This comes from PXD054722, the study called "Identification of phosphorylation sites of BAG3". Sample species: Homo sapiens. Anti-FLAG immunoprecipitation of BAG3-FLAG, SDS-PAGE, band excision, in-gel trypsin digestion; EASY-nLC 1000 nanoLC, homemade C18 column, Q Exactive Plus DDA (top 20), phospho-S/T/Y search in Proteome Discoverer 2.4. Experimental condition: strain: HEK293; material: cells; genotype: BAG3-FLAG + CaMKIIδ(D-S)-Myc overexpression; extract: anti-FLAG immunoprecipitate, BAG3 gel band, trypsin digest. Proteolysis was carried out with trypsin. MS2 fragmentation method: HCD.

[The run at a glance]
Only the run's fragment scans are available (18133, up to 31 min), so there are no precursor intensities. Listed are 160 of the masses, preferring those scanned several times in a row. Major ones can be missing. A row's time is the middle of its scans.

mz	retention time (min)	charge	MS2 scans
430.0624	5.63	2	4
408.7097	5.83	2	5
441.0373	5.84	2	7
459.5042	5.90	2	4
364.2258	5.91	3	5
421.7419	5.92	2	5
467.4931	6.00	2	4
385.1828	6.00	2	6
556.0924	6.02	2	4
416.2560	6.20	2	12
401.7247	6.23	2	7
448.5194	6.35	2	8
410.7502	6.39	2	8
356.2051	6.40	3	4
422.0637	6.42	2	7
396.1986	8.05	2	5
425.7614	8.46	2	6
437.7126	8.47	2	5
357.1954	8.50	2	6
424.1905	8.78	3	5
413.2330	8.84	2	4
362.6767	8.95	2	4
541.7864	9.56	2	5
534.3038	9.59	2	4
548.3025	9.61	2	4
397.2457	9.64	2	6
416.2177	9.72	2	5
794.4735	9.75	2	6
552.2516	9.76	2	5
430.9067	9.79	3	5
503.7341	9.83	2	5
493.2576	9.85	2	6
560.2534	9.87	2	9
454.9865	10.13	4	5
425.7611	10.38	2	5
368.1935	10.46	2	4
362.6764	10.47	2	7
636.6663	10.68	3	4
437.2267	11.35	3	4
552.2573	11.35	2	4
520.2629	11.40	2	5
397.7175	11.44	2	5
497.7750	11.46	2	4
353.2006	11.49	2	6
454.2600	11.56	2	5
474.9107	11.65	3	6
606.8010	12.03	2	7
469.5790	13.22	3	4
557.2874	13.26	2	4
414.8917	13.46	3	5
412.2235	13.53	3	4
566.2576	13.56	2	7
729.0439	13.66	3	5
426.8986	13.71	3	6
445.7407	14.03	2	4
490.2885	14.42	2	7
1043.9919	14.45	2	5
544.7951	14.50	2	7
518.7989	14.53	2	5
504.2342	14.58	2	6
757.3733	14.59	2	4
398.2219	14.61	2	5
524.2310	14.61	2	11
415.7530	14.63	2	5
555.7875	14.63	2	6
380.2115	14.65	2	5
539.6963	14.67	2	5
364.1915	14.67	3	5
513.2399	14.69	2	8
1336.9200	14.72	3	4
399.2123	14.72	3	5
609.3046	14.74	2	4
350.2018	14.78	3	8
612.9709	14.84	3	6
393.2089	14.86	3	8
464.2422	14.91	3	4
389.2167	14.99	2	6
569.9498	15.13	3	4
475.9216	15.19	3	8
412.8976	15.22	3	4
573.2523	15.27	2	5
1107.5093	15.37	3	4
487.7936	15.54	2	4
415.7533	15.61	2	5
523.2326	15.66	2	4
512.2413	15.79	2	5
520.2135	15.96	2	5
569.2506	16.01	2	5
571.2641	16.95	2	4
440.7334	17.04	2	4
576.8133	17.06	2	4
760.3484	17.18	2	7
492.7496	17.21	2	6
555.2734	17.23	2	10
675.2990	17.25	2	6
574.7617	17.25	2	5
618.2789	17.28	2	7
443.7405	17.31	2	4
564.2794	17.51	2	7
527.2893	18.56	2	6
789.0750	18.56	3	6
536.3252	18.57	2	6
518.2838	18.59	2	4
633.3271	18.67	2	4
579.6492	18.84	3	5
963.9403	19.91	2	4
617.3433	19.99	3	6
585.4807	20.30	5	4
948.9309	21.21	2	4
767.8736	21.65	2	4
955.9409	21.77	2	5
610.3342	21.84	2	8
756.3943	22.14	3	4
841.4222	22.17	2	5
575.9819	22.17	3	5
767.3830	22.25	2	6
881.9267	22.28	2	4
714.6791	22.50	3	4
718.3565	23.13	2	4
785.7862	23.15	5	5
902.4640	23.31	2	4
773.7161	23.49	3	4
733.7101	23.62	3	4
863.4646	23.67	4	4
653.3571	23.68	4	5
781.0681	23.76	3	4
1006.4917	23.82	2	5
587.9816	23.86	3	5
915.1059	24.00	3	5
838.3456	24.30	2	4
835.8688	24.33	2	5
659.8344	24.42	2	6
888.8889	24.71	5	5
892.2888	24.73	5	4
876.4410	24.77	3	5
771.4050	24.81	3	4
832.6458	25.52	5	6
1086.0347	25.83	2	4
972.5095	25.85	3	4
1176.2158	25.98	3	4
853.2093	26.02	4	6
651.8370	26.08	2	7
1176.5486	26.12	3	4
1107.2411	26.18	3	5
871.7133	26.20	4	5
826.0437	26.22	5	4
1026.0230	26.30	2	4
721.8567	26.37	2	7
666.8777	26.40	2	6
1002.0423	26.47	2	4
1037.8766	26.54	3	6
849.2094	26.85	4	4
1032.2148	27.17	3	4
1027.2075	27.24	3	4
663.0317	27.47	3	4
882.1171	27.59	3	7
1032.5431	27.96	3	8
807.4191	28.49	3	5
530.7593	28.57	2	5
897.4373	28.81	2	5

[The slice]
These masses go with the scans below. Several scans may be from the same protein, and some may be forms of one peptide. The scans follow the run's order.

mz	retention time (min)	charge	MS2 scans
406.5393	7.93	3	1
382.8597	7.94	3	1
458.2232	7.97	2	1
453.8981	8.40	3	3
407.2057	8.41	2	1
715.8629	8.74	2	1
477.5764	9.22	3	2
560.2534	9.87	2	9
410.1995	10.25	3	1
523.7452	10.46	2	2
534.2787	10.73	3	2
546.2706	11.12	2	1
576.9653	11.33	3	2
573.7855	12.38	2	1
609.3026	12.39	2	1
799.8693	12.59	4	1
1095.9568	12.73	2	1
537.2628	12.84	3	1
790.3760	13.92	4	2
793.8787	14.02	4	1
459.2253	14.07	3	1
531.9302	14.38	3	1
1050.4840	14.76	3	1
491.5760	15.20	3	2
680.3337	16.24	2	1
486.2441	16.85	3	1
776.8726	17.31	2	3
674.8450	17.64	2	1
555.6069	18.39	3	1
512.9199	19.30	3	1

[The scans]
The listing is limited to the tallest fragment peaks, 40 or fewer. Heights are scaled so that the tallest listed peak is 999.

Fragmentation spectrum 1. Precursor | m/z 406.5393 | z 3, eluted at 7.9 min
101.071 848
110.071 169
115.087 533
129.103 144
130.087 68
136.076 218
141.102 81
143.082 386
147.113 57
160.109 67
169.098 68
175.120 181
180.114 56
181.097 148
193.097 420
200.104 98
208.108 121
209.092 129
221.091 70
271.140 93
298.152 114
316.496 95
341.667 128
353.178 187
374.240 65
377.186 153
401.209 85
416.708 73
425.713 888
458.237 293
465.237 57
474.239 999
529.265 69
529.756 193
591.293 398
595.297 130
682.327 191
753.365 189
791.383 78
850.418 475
Shortlist:
  AAQPPASHGPER: 0.99
Explained peaks: 474.239 (y_9++) | 425.713 (y_8++) | 101.071 (Q immonium) | 115.087 (a_2) | 850.418 (y_8) | 143.082 (b_2) | 458.237 (y_4) | 529.756 (y_10-NH3++) | 682.327 (y_6) | 753.365 (y_7) | 175.120 (y_1) | 110.071 (H immonium) | 377.186 (y_7++) | 595.297 (y_5) | 341.667 (y_6++) | 298.152 (y_5++) | 200.104 (int. AQ) | 316.496 (y_9+++) | 271.140 (b_3) | 141.102 (int. PA-CO) | 416.708 (y_8-H2O++) | 529.265 (y_10-H2O++) | 169.098 (int. PA)

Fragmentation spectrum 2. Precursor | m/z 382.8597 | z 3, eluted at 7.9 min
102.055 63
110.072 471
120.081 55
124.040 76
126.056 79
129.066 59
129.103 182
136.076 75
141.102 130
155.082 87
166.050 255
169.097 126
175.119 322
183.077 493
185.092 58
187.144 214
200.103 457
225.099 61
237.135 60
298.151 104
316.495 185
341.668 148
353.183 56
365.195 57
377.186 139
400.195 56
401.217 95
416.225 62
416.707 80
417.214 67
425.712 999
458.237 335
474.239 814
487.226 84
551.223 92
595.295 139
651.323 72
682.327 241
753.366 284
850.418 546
Relative to scan 1, this peptide measures about 71.04 Da lighter. Recurring here: scan 1's y_6, y_6++, y_7, y_7++, y_8, y_8++, y_9++ and y_9+++. Shifted by that mass: scan 1's b_3 to 200.103 (b_2 here).
Shortlist:
  AQPPASHGPER: 0.99
Explained peaks: 425.712 (y_8++) | 474.239 (y_9++) | 850.418 (y_8) | 183.077 (b_2-NH3) | 110.072 (H immonium) | 200.103 (b_2) | 458.237 (y_4) | 175.119 (y_1) | 753.366 (y_7) | 682.327 (y_6) | 316.495 (y_9+++) | 341.668 (y_6++) | 595.295 (y_5) | 377.186 (y_7++) | 141.102 (int. PA-CO) | 169.097 (int. PA) | 298.151 (y_5++) | 401.217 (y_3) | 155.082 (int. GP) | 416.707 (y_8-H2O++) | 102.055 (E immonium) | 225.099 (int. SH) | 353.183 (int. PPAS)

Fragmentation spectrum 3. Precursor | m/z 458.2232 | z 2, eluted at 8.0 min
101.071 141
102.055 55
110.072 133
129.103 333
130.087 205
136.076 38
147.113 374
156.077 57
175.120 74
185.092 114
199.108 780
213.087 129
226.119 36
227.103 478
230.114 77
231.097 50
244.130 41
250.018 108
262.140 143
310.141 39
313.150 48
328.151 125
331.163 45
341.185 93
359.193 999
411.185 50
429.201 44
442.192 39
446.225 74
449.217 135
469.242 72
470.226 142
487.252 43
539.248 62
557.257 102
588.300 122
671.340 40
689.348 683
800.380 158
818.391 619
Shortlist:
  PETTQPDK: 0.99
Explained peaks: 359.193 (y_3) | 199.108 (a_2) | 689.348 (y_6) | 818.391 (y_7) | 227.103 (b_2) | 147.113 (y_1) | 129.103 (y_1-H2O) | 130.087 (y_1-NH3) | 800.380 (y_7-H2O) | 262.140 (y_2) | 470.226 (y_4-NH3) | 101.071 (Q immonium) | 449.217 (precursor-H2O++) | 213.087 (int. PD) | 328.151 (b_3) | 588.300 (y_5) | 185.092 (int. PD-CO) | 557.257 (b_5) | 341.185 (y_3-H2O) | 230.114 (int. TQ) | 469.242 (y_4-H2O) | 539.248 (b_5-H2O) | 102.055 (E immonium) | 411.185 (b_4-H2O) | 231.097 (int. ET) | 313.150 (int. TTQ-H2O) | 331.163 (int. TTQ) | 429.201 (b_4) | 487.252 (y_4) | 244.130 (y_4++) | 671.340 (y_6-H2O) | 310.141 (b_3-H2O) | 442.192 (int. TQPD) | 226.119 (int. QP)

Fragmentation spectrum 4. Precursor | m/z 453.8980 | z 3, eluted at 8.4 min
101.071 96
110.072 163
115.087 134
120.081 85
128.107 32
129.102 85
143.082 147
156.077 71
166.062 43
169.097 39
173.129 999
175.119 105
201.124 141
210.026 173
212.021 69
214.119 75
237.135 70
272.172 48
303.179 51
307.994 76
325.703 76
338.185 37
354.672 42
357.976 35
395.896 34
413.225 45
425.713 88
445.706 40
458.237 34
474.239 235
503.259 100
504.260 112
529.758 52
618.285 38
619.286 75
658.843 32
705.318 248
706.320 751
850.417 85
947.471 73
Compared with scan 1, the neutral mass is about 142.08 Da heavier. Recurring here: scan 1's b_2, y_1, y_4, y_8, y_8++ and y_9++.
Shortlist:
  AAAAQPPASHGPER: 0.90
Explained peaks: 474.239 (y_9++) | 110.072 (H immonium) | 143.082 (b_2) | 115.087 (a_2) | 175.119 (y_1) | 101.071 (Q immonium) | 425.713 (y_8++) | 850.417 (y_8) | 214.119 (b_3) | 947.471 (y_9) | 529.758 (y_10-NH3++) | 458.237 (y_4)

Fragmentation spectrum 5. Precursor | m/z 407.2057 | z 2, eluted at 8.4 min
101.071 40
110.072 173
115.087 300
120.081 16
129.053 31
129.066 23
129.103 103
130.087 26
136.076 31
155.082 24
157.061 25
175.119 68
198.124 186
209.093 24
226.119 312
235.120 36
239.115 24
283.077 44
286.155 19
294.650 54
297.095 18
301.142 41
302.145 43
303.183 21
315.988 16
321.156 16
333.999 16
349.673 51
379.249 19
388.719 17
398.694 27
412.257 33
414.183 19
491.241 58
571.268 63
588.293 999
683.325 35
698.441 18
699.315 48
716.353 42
Shortlist:
  PQPGMQR: 0.99
Explained peaks: 588.293 (y_5) | 226.119 (b_2) | 198.124 (a_2) | 175.119 (y_1) | 571.268 (y_5-NH3) | 491.241 (y_4) | 294.650 (y_5++) | 716.353 (y_6) | 101.071 (Q immonium) | 398.694 (precursor-NH3++) | 155.082 (int. PG) | 209.093 (b_2-NH3) | 286.155 (y_2-NH3) | 414.183 (int. QPGM)

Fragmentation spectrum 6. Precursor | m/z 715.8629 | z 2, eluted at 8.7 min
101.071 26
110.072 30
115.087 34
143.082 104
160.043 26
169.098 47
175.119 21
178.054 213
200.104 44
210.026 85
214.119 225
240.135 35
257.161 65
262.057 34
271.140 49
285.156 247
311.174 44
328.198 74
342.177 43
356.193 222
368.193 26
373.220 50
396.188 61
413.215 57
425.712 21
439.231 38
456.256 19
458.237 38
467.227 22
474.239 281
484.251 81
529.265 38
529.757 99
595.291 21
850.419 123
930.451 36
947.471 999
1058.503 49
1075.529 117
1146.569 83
Relative to scan 4, the neutral mass is about 71.04 Da heavier. Shared peaks include that scan's b_2, b_3, y_1, y_4, y_8, y_8++, y_9 and y_9++.
Shortlist:
  AAAAAQPPASHGPER: 0.99
Explained peaks: 947.471 (y_9) | 474.239 (y_9++) | 285.156 (b_4) | 214.119 (b_3) | 356.193 (b_5) | 850.419 (y_8) | 1075.529 (y_10) | 143.082 (b_2) | 529.757 (y_10-NH3++) | 1146.569 (y_11) | 484.251 (b_6) | 328.198 (a_5) | 257.161 (a_4) | 271.140 (int. AAQ) | 1058.503 (y_10-NH3) | 169.098 (int. PA) | 200.104 (int. AQ) | 342.177 (int. AAAQ) | 529.265 (y_10-H2O++) | 458.237 (y_4) | 930.451 (y_9-NH3) | 115.087 (a_2) | 110.072 (H immonium) | 368.193 (int. AAQP) | 101.071 (Q immonium) | 467.227 (b_6-NH3) | 425.712 (y_8++) | 175.119 (y_1) | 595.291 (y_5) | 456.256 (a_6)

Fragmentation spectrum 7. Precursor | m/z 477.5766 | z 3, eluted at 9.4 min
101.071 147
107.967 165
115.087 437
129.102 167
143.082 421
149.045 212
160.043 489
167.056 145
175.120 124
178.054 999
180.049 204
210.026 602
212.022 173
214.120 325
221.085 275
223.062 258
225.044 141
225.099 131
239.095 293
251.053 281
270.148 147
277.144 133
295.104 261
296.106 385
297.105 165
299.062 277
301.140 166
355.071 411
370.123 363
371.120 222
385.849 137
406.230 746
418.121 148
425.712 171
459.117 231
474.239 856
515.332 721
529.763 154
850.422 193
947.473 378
The same neutral mass as scan 6, in a different charge state. Shared peaks include that scan's b_2, b_3, y_1, y_8, y_8++, y_9 and y_9++.
Shortlist:
  AAAAAQPPASHGPER: 0.85
Explained peaks: 474.239 (y_9++) | 115.087 (a_2) | 143.082 (b_2) | 947.473 (y_9) | 214.120 (b_3) | 850.422 (y_8) | 425.712 (y_8++) | 101.071 (Q immonium) | 175.120 (y_1)

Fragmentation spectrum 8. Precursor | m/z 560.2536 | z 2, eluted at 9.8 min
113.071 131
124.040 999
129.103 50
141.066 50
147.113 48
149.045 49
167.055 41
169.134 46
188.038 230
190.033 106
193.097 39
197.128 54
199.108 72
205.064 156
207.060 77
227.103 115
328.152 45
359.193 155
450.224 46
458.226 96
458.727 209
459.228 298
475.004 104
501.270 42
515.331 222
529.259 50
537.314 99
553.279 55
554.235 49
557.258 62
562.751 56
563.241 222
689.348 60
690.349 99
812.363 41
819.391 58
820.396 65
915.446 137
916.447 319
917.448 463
Relative to scan 3, this peptide measures about 204.06 Da heavier. Recurring here: scan 3's y_1, y_3 and y_6.
Shortlist:
  GM[Oxidation]PETTQPDK: 0.90
Explained peaks: 205.064 (b_2) | 359.193 (y_3) | 915.446 (y_8) | 458.226 (y_8++) | 689.348 (y_6) | 129.103 (y_1-H2O) | 141.066 (b_2-CH4SO) | 147.113 (y_1)

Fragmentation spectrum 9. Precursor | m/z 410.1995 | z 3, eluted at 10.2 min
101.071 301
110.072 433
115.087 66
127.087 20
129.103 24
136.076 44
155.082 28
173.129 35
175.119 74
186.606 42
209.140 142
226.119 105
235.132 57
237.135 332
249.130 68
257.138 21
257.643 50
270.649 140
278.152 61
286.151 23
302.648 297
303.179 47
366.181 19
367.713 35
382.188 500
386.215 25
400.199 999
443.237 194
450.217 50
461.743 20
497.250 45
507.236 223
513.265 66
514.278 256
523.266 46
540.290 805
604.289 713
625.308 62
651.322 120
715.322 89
Shortlist:
  HVYPQPGM[Oxidation]QR: 0.90
Explained peaks: 400.199 (b_3) | 540.290 (y_5-CH4SO) | 604.289 (y_5) | 382.188 (b_3-H2O) | 110.072 (H immonium) | 237.135 (b_2) | 101.071 (Q immonium) | 302.648 (y_5++) | 507.236 (y_4) | 443.237 (y_4-CH4SO) | 209.140 (a_2) | 270.649 (y_5-CH4SO++) | 226.119 (int. PQ) | 715.322 (y_6-NH3) | 175.119 (y_1) | 249.130 (b_4++) | 625.308 (b_5) | 450.217 (y_3) | 303.179 (y_2) | 497.250 (b_4) | 136.076 (Y immonium) | 155.082 (int. PG) | 386.215 (y_3-CH4SO) | 286.151 (y_2-NH3) | 127.087 (int. PG-CO)

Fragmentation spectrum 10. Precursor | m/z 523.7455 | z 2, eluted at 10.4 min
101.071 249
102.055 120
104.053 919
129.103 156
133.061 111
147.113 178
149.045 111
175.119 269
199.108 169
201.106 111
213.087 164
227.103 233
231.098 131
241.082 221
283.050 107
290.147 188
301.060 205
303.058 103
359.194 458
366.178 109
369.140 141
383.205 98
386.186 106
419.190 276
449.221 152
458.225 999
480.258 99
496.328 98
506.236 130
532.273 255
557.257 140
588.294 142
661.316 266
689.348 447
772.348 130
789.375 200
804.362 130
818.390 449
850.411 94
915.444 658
Relative to scan 3, the neutral mass is about 131.04 Da heavier. Recurring here: scan 3's y_1, y_3, y_5, y_6 and y_7.
Shortlist:
  MPETTQPDK: 0.99
Explained peaks: 458.225 (y_8++) | 104.053 (M immonium) | 915.444 (y_8) | 359.194 (y_3) | 818.390 (y_7) | 689.348 (y_6) | 101.071 (Q immonium) | 227.103 (int. PE) | 147.113 (y_1) | 199.108 (int. PE-CO) | 213.087 (int. PD) | 129.103 (y_1-H2O) | 449.221 (y_8-H2O++) | 588.294 (y_5) | 557.257 (int. PETTQ) | 231.098 (int. ET) | 102.055 (E immonium) | 201.106 (a_2)

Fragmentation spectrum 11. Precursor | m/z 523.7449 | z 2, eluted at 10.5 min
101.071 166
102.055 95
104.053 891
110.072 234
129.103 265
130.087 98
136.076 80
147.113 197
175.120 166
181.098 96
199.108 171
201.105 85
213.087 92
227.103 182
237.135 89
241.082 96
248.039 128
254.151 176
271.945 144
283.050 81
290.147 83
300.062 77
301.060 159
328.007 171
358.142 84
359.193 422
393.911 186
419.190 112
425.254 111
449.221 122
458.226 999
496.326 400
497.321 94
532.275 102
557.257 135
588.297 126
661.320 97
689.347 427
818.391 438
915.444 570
Same precursor as scan 10 and at about the same time. Recurring here: that scan's y_1, y_3, y_5, y_6, y_7, y_8 and y_8++.
Shortlist:
  MPETTQPDK: 0.99
Explained peaks: 458.226 (y_8++) | 104.053 (M immonium) | 915.444 (y_8) | 818.391 (y_7) | 689.347 (y_6) | 359.193 (y_3) | 129.103 (y_1-H2O) | 147.113 (y_1) | 227.103 (int. PE) | 199.108 (int. PE-CO) | 101.071 (Q immonium) | 557.257 (int. PETTQ) | 588.297 (y_5) | 449.221 (y_8-H2O++) | 130.087 (y_1-NH3) | 102.055 (E immonium) | 213.087 (int. PD) | 201.105 (a_2) | 358.142 (b_3)

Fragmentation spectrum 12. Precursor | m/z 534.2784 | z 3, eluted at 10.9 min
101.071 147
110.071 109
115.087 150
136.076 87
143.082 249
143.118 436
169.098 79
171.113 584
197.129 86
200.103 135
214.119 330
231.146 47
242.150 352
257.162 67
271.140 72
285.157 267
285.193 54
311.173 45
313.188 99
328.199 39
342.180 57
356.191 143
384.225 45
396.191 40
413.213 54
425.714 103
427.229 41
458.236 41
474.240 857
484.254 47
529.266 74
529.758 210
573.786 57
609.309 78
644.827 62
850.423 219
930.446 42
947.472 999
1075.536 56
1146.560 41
Relative to scan 6, the neutral mass is about 170.10 Da heavier. Shared peaks include scan 6's y_4, y_8, y_8++, y_9, y_9++, y_10 and y_11. Moved by the same mass: scan 6's b_2 to 313.188 (b_4 here), b_3 to 384.225 (b_5 here).
Shortlist:
  VAAAAAAQPPASHGPER: 0.99
Explained peaks: 947.472 (y_9) | 474.240 (y_9++) | 171.113 (b_2) | 143.118 (a_2) | 242.150 (b_3) | 214.119 (int. AAA) | 285.157 (int. AAAA) | 143.082 (int. AA) | 850.423 (y_8) | 529.758 (y_10-NH3++) | 115.087 (int. AA-CO) | 101.071 (Q immonium) | 200.103 (int. AQ) | 110.071 (H immonium) | 425.714 (y_8++) | 313.188 (b_4) | 169.098 (int. PA) | 609.309 (y_12++) | 529.266 (y_10-H2O++) | 271.140 (int. AAQ) | 644.827 (y_13++) | 342.180 (int. AAAQ) | 573.786 (y_11++) | 1075.536 (y_10) | 285.193 (a_4) | 384.225 (b_5) | 930.446 (y_9-NH3) | 458.236 (y_4) | 1146.560 (y_11)

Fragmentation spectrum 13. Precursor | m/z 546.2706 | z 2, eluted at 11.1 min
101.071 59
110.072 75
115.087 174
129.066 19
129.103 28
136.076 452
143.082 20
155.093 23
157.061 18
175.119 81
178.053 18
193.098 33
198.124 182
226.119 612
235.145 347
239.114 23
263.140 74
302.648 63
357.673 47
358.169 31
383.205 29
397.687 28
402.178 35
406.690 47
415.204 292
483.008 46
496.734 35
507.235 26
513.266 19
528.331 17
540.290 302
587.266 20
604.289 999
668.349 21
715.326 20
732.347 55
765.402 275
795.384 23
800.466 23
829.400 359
Against scan 9, this peptide measures about 137.05 Da lighter. Shared peaks include scan 9's y_1, y_4, y_5 and y_5++.
Shortlist:
  VYPQPGM[Oxidation]QR: 0.99
Explained peaks: 604.289 (y_5) | 226.119 (int. PQ) | 136.076 (Y immonium) | 829.400 (y_7) | 235.145 (a_2) | 540.290 (y_5-CH4SO) | 415.204 (y_7++) | 765.402 (y_7-CH4SO) | 198.124 (int. PQ-CO) | 175.119 (y_1) | 263.140 (b_2) | 302.648 (y_5++) | 101.071 (Q immonium) | 732.347 (y_6) | 406.690 (y_7-NH3++) | 496.734 (y_8++) | 383.205 (y_7-CH4SO++) | 507.235 (y_4) | 668.349 (y_6-CH4SO) | 715.326 (y_6-NH3) | 587.266 (y_5-NH3)

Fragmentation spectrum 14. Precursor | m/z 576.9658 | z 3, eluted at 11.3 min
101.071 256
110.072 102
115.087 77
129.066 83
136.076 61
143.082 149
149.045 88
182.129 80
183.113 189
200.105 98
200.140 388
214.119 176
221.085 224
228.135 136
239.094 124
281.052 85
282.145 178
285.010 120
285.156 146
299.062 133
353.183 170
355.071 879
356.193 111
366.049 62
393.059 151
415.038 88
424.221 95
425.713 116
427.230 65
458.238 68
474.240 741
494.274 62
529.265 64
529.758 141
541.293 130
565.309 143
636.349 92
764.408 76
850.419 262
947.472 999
Compared with scan 12, the neutral mass is about 128.06 Da heavier. The peaks in common include scan 12's y_4, y_8, y_8++, y_9 and y_9++.
Shortlist:
  QVAAAAAAQPPASHGPER: 0.60
Explained peaks: 947.472 (y_9) | 474.240 (y_9++) | 200.140 (a_2) | 850.419 (y_8) | 101.071 (a_1) | 282.145 (b_3-NH3) | 214.119 (int. AAA) | 353.183 (b_4-NH3) | 143.082 (int. AA) | 285.156 (int. AAAA) | 565.309 (b_7-H2O) | 529.758 (y_10-NH3++) | 228.135 (b_2) | 425.713 (y_8++) | 110.072 (H immonium) | 200.105 (int. AQ) | 424.221 (b_5-NH3) | 636.349 (b_8-H2O) | 115.087 (int. AA-CO) | 764.408 (b_9-H2O) | 458.238 (y_4) | 529.265 (y_10-H2O++) | 494.274 (b_6-H2O)

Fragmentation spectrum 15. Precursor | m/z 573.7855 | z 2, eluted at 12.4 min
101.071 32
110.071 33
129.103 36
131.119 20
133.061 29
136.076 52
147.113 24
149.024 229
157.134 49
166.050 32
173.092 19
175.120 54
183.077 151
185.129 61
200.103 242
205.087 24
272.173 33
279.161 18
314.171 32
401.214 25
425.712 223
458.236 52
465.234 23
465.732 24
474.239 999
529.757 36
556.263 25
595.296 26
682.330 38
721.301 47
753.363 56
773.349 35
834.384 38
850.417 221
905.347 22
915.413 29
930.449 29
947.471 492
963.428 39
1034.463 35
The same neutral mass as scan 2, in a different charge state, but 4 min later. The peaks in common include scan 2's y_3, y_4, y_5, y_6, y_7, y_8, y_8++ and y_9++.
Shortlist:
  AQPPASHGPER: 0.99
Explained peaks: 474.239 (y_9++) | 947.471 (y_9) | 200.103 (b_2) | 425.712 (y_8++) | 850.417 (y_8) | 183.077 (b_2-NH3) | 753.363 (y_7) | 175.120 (y_1) | 458.236 (y_4) | 682.330 (y_6) | 529.757 (y_10-NH3++) | 110.071 (H immonium) | 101.071 (Q immonium) | 930.449 (y_9-NH3) | 595.296 (y_5) | 401.214 (y_3) | 465.732 (y_9-H2O++ isotope) | 465.234 (y_9-H2O++)

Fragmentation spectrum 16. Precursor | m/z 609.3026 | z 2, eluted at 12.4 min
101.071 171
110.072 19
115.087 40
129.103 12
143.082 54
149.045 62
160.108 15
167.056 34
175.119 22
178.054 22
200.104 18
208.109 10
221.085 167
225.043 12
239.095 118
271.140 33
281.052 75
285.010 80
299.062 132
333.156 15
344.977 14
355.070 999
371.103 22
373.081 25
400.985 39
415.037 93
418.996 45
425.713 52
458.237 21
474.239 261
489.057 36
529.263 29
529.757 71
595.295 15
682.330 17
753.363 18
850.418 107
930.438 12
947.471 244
Same neutral mass as scan 1, at another charge, but 4 min later. Shared peaks include scan 1's y_1, y_4, y_5, y_6, y_7, y_8, y_8++ and y_9++.
Shortlist:
  AAQPPASHGPER: 0.99
Explained peaks: 474.239 (y_9++) | 947.471 (y_9) | 101.071 (Q immonium) | 850.418 (y_8) | 529.757 (y_10-NH3++) | 143.082 (b_2) | 425.713 (y_8++) | 115.087 (a_2) | 271.140 (b_3) | 529.263 (y_10-H2O++) | 175.119 (y_1) | 458.237 (y_4) | 110.072 (H immonium) | 753.363 (y_7) | 682.330 (y_6) | 595.295 (y_5) | 333.156 (y_6-NH3++) | 930.438 (y_9-NH3)

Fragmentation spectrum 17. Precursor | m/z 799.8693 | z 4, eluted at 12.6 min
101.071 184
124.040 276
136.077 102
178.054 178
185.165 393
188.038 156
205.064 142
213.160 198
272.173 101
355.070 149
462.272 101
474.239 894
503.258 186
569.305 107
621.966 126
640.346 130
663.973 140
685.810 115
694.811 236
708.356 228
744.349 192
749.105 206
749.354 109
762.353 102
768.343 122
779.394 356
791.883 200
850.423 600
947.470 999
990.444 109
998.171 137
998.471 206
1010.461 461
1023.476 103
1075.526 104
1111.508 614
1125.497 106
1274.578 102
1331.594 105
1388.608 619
Shortlist:
  GM[Oxidation]PETTQPDKQC[Carbamidomethyl]GQVAAAAAAQPPASHGPER with a sodium ion in place of a proton (+21.982 Da); the site is not settled: 0.40
Explained peaks: 947.470 (y_9) | 474.239 (y_9++) | 850.423 (y_8) | 101.071 (Q immonium) | 205.064 (b_2) | 990.444 (b_19++) | 1125.497 (b_22++) | 1075.526 (y_10)

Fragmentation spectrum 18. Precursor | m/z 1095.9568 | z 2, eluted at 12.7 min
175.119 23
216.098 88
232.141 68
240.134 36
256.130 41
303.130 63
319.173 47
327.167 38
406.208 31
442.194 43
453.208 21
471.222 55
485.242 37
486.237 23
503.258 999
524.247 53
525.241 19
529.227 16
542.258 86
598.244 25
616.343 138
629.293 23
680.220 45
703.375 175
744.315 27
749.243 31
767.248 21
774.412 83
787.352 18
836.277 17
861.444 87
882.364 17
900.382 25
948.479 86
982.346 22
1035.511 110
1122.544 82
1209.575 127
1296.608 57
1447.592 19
Shortlist:
  SQSPAASDC[Trioxidation]SSSSSSASLPSSGR: 0.90
Explained peaks: 503.258 (y_5) | 703.375 (y_7) | 616.343 (y_6) | 1209.575 (y_13) | 1035.511 (y_11) | 216.098 (b_2) | 861.444 (y_9) | 948.479 (y_10) | 542.258 (b_6) | 774.412 (y_8) | 1122.544 (y_12) | 232.141 (y_2) | 303.130 (b_3) | 1296.608 (y_14) | 471.222 (b_5) | 524.247 (b_6-H2O) | 319.173 (y_3) | 442.194 (int. PAASD) | 256.130 (int. SPA) | 327.167 (int. SPAA) | 240.134 (int. PAA) | 406.208 (y_4) | 744.315 (b_8) | 175.119 (y_1) | 486.237 (y_5-NH3) | 629.293 (b_7) | 982.346 (b_10) | 453.208 (b_5-H2O) | 1447.592 (y_15)

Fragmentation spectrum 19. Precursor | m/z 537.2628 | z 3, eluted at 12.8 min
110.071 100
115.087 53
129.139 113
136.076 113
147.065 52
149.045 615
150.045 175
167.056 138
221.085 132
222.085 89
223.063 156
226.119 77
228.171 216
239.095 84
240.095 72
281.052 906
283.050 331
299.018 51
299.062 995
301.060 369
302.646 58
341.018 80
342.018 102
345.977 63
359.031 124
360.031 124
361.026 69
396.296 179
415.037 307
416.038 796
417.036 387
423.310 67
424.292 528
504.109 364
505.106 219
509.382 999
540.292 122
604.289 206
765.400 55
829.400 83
Shortlist: unknown

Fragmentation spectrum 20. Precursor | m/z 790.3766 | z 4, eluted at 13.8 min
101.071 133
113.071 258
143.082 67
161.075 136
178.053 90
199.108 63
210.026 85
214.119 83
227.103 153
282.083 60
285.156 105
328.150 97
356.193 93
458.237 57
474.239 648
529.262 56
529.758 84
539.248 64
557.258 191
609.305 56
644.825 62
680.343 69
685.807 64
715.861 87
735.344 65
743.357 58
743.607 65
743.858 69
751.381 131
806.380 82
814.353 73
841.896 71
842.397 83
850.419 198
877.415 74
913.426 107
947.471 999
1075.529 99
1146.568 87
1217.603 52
Compared with scan 12, the neutral mass is about 1557.66 Da heavier. Recurring here: that scan's y_4, y_8, y_9, y_9++, y_10, y_11, y_12++ and y_13++.
Shortlist:
  GMPETTQPDKQC[Carbamidomethyl]GQVAAAAAAQPPASHGPER: 0.90
Explained peaks: 947.471 (y_9) | 474.239 (y_9++) | 850.419 (y_8) | 557.258 (int. PETTQ) | 227.103 (int. PE) | 161.075 (a_2) | 101.071 (Q immonium) | 751.381 (y_16++) | 285.156 (int. GQV) | 1075.529 (y_10) | 328.150 (int. PET) | 356.193 (int. GQVA) | 715.861 (y_15++) | 1146.568 (y_11) | 529.758 (y_10-NH3++) | 214.119 (int. AAA) | 743.858 (y_29++++ 2nd isotope) | 680.343 (y_14++) | 143.082 (int. AA) | 743.607 (y_29++++ isotope) | 199.108 (int. PE-CO) | 644.825 (y_13++) | 743.357 (y_29++++) | 458.237 (y_4) | 529.262 (y_10-H2O++) | 609.305 (y_12++) | 1217.603 (y_12)

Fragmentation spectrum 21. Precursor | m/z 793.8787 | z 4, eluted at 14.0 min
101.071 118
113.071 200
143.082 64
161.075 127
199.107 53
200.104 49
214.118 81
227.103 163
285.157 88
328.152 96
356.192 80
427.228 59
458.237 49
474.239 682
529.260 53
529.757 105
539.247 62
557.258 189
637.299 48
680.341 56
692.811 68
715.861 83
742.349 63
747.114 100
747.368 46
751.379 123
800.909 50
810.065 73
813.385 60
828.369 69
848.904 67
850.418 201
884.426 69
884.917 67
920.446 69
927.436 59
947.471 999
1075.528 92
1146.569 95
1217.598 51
Shortlist:
  GMPETTQPDKQC[Propionamide]GQVAAAAAAQPPASHGPER: 0.30
Explained peaks: 947.471 (y_9) | 474.239 (y_9++) | 850.418 (y_8) | 557.258 (int. PETTQ) | 227.103 (int. PE) | 161.075 (a_2) | 751.379 (y_16++) | 101.071 (Q immonium) | 529.757 (y_10-NH3++) | 328.152 (int. PET) | 1146.569 (y_11) | 1075.528 (y_10) | 285.157 (int. GQV) | 715.861 (y_15++) | 214.118 (int. AAA) | 356.192 (int. GQVA) | 810.065 (y_24+++) | 143.082 (int. AA) | 680.341 (y_14++) | 199.107 (int. PE-CO) | 529.260 (y_10-H2O++) | 1217.598 (y_12) | 800.909 (y_17++) | 200.104 (int. AQ) | 458.237 (y_4)

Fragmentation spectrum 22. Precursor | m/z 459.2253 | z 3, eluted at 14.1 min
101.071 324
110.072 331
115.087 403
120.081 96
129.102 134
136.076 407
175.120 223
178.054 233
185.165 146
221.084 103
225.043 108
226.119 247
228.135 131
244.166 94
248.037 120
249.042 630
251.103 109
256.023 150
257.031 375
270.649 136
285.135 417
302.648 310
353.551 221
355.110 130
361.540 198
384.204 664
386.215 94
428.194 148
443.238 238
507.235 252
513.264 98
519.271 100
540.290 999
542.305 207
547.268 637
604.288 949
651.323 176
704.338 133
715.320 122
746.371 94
Relative to scan 9, this peptide measures about 147.08 Da heavier. Recurring here: that scan's y_1, y_4, y_5 and y_5++. Moved by the same mass: scan 9's b_2 to 384.204 (b_3 here), b_3 to 547.268 (b_4 here).
Shortlist:
  FHVYPQPGM[Oxidation]QR: 0.99
Explained peaks: 540.290 (y_5-CH4SO) | 604.288 (y_5) | 384.204 (b_3) | 547.268 (b_4) | 285.135 (b_2) | 136.076 (Y immonium) | 110.072 (H immonium) | 101.071 (Q immonium) | 302.648 (y_5++) | 507.235 (y_4) | 226.119 (int. PQ) | 443.238 (y_4-CH4SO) | 175.120 (y_1) | 270.649 (y_5-CH4SO++) | 715.320 (y_6-NH3) | 519.271 (a_4) | 120.081 (F immonium) | 386.215 (y_3-CH4SO)

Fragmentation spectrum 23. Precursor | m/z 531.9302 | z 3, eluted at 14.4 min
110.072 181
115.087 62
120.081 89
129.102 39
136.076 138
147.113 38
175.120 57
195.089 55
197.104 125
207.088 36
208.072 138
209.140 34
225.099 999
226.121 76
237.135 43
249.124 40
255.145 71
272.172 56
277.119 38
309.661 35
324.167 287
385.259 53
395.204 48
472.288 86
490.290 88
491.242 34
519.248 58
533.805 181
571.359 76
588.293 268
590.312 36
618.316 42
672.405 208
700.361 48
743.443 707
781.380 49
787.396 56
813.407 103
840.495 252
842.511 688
Compared with scan 5, this peptide measures about 780.37 Da heavier. Shared peaks include that scan's y_1, y_4 and y_5.
Shortlist:
  HPFHVYPQPGMQR: 0.90
Explained peaks: 588.293 (y_5) | 110.072 (H immonium) | 136.076 (Y immonium) | 813.407 (y_7) | 120.081 (F immonium) | 519.248 (b_4) | 175.120 (y_1) | 781.380 (b_6) | 618.316 (b_5) | 309.661 (b_5++) | 491.242 (y_4)

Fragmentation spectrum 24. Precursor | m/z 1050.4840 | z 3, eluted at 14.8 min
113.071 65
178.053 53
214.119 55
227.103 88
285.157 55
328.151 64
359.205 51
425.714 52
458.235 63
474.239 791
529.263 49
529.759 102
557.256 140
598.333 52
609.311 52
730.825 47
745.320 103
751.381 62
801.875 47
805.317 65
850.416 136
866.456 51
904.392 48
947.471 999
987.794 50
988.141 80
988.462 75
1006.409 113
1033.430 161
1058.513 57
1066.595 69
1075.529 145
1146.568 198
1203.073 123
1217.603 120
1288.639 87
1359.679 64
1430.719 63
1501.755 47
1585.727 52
Shortlist:
  GMPETTQPDKQC[Trioxidation]GQVAAAAAAQPPASHGPER: 0.30
Explained peaks: 947.471 (y_9) | 474.239 (y_9++) | 1146.568 (y_11) | 1075.529 (y_10) | 557.256 (int. PETTQ) | 850.416 (y_8) | 1203.073 (y_24++) | 1217.603 (y_12) | 745.320 (b_7) | 529.759 (y_10-NH3++) | 227.103 (int. PE) | 1288.639 (y_13) | 1359.679 (y_14) | 328.151 (int. PET) | 1430.719 (y_15) | 458.235 (y_4) | 751.381 (y_16++) | 1058.513 (y_10-NH3) | 214.119 (int. AAA) | 285.157 (int. GQV) | 609.311 (y_12++) | 425.714 (y_8++) | 987.794 (y_29+++) | 529.263 (y_10-H2O++) | 1501.755 (y_16)

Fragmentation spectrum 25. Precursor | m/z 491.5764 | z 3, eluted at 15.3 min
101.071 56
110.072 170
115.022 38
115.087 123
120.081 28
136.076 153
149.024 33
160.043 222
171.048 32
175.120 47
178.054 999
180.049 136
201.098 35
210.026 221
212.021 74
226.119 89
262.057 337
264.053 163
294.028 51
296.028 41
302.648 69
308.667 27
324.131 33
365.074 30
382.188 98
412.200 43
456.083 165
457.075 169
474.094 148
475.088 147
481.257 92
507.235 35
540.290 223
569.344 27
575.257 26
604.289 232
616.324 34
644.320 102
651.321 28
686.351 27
Relative to scan 22, the neutral mass is about 97.05 Da heavier. Shared peaks include that scan's y_1, y_4, y_5 and y_5++. Shifted by that mass: scan 22's b_2 to 382.188 (b_3 here), b_3 to 481.257 (b_4 here), b_4 to 644.320 (b_5 here).
Shortlist:
  PFHVYPQPGM[Oxidation]QR: 0.99
Explained peaks: 604.289 (y_5) | 540.290 (y_5-CH4SO) | 110.072 (H immonium) | 136.076 (Y immonium) | 644.320 (b_5) | 382.188 (b_3) | 481.257 (b_4) | 302.648 (y_5++) | 101.071 (Q immonium) | 175.120 (y_1) | 507.235 (y_4) | 616.324 (a_5) | 120.081 (F immonium)

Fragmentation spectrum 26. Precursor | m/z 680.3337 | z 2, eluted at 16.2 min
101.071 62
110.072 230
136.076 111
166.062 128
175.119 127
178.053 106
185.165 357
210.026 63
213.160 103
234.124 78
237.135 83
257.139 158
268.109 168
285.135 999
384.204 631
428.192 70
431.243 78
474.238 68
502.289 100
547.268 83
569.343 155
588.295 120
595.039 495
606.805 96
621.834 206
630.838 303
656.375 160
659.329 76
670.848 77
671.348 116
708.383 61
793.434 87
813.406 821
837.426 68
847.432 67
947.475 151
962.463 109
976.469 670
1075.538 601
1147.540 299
Compared with scan 22, the neutral mass is about 16.00 Da lighter. Shared peaks include scan 22's b_2, b_3, b_4 and y_1. Moved by the same mass: that scan's y_5 to 588.295.
Shortlist:
  FHVYPQPGMQR: 0.99
Explained peaks: 285.135 (b_2) | 813.406 (y_7) | 976.469 (y_8) | 384.204 (b_3) | 1075.538 (y_9) | 110.072 (H immonium) | 257.139 (a_2) | 175.119 (y_1) | 588.295 (y_5) | 136.076 (Y immonium) | 606.805 (y_10++) | 547.268 (b_4) | 237.135 (int. HV) | 101.071 (Q immonium)

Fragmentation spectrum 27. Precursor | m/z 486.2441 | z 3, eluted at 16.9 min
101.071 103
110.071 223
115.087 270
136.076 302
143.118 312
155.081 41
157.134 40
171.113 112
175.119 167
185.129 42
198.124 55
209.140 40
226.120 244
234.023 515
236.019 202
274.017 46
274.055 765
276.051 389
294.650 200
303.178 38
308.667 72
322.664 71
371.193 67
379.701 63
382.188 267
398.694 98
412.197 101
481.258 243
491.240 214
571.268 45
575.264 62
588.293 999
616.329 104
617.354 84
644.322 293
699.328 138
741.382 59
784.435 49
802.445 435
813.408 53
Compared with scan 25, the neutral mass is about 16.00 Da lighter. The peaks in common include scan 25's b_3, b_4, b_5 and y_1. Moved by the same mass, divided by the ion's charge: that scan's y_4 to 491.240, y_5 to 588.293, y_5++ to 294.650.
Shortlist:
  PFHVYPQPGMQR: 0.99
Explained peaks: 588.293 (y_5) | 136.076 (Y immonium) | 644.322 (b_5) | 382.188 (b_3) | 226.120 (int. PQ) | 481.258 (b_4) | 110.071 (H immonium) | 491.240 (y_4) | 294.650 (y_5++) | 175.119 (y_1) | 699.328 (y_6-NH3) | 616.329 (a_5) | 101.071 (Q immonium) | 398.694 (y_7-NH3++) | 322.664 (b_5++) | 371.193 (b_6++) | 741.382 (b_6) | 198.124 (int. PQ-CO) | 813.408 (y_7) | 571.268 (y_5-NH3) | 155.081 (int. PG) | 303.178 (y_2)

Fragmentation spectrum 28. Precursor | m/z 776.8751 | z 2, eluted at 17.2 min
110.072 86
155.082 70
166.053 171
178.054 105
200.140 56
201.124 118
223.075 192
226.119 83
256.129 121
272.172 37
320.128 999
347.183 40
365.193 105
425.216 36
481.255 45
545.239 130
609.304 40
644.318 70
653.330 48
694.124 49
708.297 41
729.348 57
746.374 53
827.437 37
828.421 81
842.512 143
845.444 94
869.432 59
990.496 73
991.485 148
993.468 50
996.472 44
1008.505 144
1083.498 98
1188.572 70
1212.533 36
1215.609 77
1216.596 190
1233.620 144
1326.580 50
Shortlist:
  QVHPFHVYPQPGM[Oxidation]: 0.99
Explained peaks: 320.128 (y_3) | 223.075 (y_2) | 1216.596 (b_10-NH3) | 166.053 (y_1) | 991.485 (b_8-NH3) | 1008.505 (b_8) | 1233.620 (b_10) | 545.239 (y_5) | 256.129 (y_3-CH4SO) | 365.193 (b_3) | 845.444 (b_7) | 110.072 (H immonium) | 226.119 (int. PQ) | 828.421 (b_7-NH3) | 1215.609 (b_10-H2O) | 990.496 (b_8-H2O) | 155.082 (int. PG) | 644.318 (int. PFHVY) | 729.348 (b_6-NH3) | 200.140 (a_2) | 746.374 (b_6) | 481.255 (int. VHPF) | 708.297 (y_6) | 347.183 (b_3-H2O) | 827.437 (b_7-H2O)

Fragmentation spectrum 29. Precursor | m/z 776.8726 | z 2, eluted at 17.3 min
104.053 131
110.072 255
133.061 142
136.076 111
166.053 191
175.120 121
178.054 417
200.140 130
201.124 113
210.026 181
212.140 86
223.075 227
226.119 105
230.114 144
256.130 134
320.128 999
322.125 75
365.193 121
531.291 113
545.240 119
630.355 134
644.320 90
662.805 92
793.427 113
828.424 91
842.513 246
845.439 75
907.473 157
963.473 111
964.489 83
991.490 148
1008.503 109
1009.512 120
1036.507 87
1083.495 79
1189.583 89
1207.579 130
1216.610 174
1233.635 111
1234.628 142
Same precursor as scan 28 and at about the same time. Shared peaks include scan 28's b_3, b_7, b_8, y_1, y_2, y_3 and y_5.
Shortlist:
  QVHPFHVYPQPGM[Oxidation]: 0.99
Explained peaks: 320.128 (y_3) | 110.072 (H immonium) | 223.075 (y_2) | 166.053 (y_1) | 991.490 (b_8-NH3) | 256.130 (y_3-CH4SO) | 104.053 (M immonium) | 200.140 (a_2) | 365.193 (b_3) | 1009.512 (b_8 isotope) | 545.240 (y_5) | 136.076 (Y immonium) | 1008.503 (b_8) | 226.119 (int. PQ) | 828.424 (b_7-NH3) | 644.320 (int. PFHVY) | 845.439 (b_7)

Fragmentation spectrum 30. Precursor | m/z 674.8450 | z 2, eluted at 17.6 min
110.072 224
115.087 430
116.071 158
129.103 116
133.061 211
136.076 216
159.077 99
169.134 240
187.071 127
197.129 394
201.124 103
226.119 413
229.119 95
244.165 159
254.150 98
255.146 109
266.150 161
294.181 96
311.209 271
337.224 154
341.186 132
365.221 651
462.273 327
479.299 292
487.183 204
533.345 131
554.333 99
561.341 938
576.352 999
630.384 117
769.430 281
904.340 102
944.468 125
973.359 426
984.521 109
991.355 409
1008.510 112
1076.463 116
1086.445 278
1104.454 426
Shortlist: unidentified

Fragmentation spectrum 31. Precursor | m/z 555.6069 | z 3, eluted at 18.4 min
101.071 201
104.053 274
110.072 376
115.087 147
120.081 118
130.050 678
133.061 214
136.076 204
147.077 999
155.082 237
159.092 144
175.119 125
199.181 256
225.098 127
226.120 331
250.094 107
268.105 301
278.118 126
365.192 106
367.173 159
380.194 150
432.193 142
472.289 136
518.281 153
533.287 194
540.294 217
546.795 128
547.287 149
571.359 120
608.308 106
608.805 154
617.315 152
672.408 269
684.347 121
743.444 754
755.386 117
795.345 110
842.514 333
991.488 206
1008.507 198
Compared with scan 28, this peptide measures about 112.06 Da heavier. Recurring here: that scan's b_3 and b_8. Moved by the same mass: that scan's y_1 to 278.118 (y_2 here), y_3 to 432.193 (y_4 here).
Shortlist:
  QVHPFHVYPQPGMQ: 0.80
Explained peaks: 147.077 (y_1) | 130.050 (y_1-NH3) | 110.072 (H immonium) | 226.120 (int. PQ) | 104.053 (M immonium) | 155.082 (int. PG) | 991.488 (b_8-NH3) | 136.076 (Y immonium) | 101.071 (a_1) | 1008.507 (b_8) | 608.805 (b_10-NH3++) | 617.315 (b_10++) | 380.194 (int. PQPG) | 432.193 (y_4) | 278.118 (y_2) | 120.081 (F immonium) | 365.192 (b_3) | 608.308 (b_10-H2O++)

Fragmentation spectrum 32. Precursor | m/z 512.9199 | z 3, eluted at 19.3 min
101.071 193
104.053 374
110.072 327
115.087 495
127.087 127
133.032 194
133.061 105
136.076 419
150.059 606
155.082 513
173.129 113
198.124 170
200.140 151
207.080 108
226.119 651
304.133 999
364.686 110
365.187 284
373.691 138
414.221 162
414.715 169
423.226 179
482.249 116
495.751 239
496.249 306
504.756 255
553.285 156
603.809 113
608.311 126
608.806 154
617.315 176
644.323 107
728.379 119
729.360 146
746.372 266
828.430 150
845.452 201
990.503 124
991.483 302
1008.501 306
Against scan 29, this peptide measures about 15.99 Da lighter. Recurring here: that scan's b_7 and b_8. Shifted by that mass: scan 29's y_1 to 150.059, y_2 to 207.080, y_3 to 304.133.
Shortlist:
  QVHPFHVYPQPGM: 0.99
Explained peaks: 304.133 (y_3) | 226.119 (int. PQ) | 150.059 (y_1) | 155.082 (int. PG) | 136.076 (Y immonium) | 104.053 (M immonium) | 110.072 (H immonium) | 1008.501 (b_8) | 496.249 (b_8-NH3++) | 991.483 (b_8-NH3) | 746.372 (b_6) | 504.756 (b_8++) | 495.751 (b_8-H2O++) | 845.452 (b_7) | 101.071 (a_1) | 423.226 (b_7++) | 617.315 (b_10++) | 198.124 (int. PQ-CO) | 414.715 (b_7-NH3++) | 414.221 (b_7-H2O++) | 553.285 (b_9++) | 608.806 (b_10-NH3++) | 200.140 (a_2) | 373.691 (b_6++) | 127.087 (int. PG-CO) | 608.311 (b_10-H2O++) | 990.503 (b_8-H2O) | 364.686 (b_6-H2O++) | 207.080 (y_2) | 644.323 (int. PFHVY)

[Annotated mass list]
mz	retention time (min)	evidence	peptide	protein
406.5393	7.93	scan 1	AAQPPASHGPER	BAG3
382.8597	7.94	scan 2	AQPPASHGPER	BAG3
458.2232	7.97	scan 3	PETTQPDK	BAG3
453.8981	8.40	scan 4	AAAAQPPASHGPER	BAG3
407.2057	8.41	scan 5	PQPGMQR	BAG3
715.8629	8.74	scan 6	AAAAAQPPASHGPER	BAG3
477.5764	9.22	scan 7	AAAAAQPPASHGPER	BAG3
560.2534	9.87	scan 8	GM[Oxidation]PETTQPDK	BAG3
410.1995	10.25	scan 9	HVYPQPGM[Oxidation]QR	BAG3
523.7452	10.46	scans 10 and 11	MPETTQPDK	BAG3
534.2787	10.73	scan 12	VAAAAAAQPPASHGPER	BAG3
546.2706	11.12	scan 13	VYPQPGM[Oxidation]QR	BAG3
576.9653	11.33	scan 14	QVAAAAAAQPPASHGPER (uncertain)	BAG3, if the peptide is right
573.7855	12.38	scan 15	AQPPASHGPER	BAG3
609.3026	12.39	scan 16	AAQPPASHGPER	BAG3
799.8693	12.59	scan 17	GM[Oxidation]PETTQPDKQC[Carbamidomethyl]GQVAAAAAAQPPASHGPER + a sodium ion in place of a proton (+21.982 Da) (site open) (only a guess)	BAG3, if the peptide is right
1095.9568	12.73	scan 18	SQSPAASDC[Trioxidation]SSSSSSASLPSSGR	BAG3
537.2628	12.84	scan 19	unassigned	-
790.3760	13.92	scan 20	GMPETTQPDKQC[Carbamidomethyl]GQVAAAAAAQPPASHGPER	BAG3
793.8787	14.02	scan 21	GMPETTQPDKQC[Propionamide]GQVAAAAAAQPPASHGPER (only a guess)	BAG3, if the peptide is right
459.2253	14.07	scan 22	FHVYPQPGM[Oxidation]QR	BAG3
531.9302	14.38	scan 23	HPFHVYPQPGMQR	BAG3
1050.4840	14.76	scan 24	GMPETTQPDKQC[Trioxidation]GQVAAAAAAQPPASHGPER (only a guess)	BAG3, if the peptide is right
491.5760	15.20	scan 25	PFHVYPQPGM[Oxidation]QR	BAG3
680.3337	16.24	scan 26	FHVYPQPGMQR	BAG3
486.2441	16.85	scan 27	PFHVYPQPGMQR	BAG3
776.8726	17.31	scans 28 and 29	QVHPFHVYPQPGM[Oxidation]	BAG3
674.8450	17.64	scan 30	unassigned	-
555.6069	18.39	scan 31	QVHPFHVYPQPGMQ (uncertain)	BAG3, if the peptide is right
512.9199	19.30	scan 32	QVHPFHVYPQPGM	BAG3

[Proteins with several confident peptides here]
- Scans 1, 2, 3, 4, 5, 6, 7, 8, 9, 10, 11, 12, 13, 15, 16, 18, 20, 22, 23, 25, 26, 27, 28, 29 and 32: 17 peptides of BAG family molecular chaperone regulator 3 (BAG3, O95817). These scans cover residues 107-121 and 140-193 of its 575 residues. Scans 14, 17, 21, 24 and 31 may belong here too.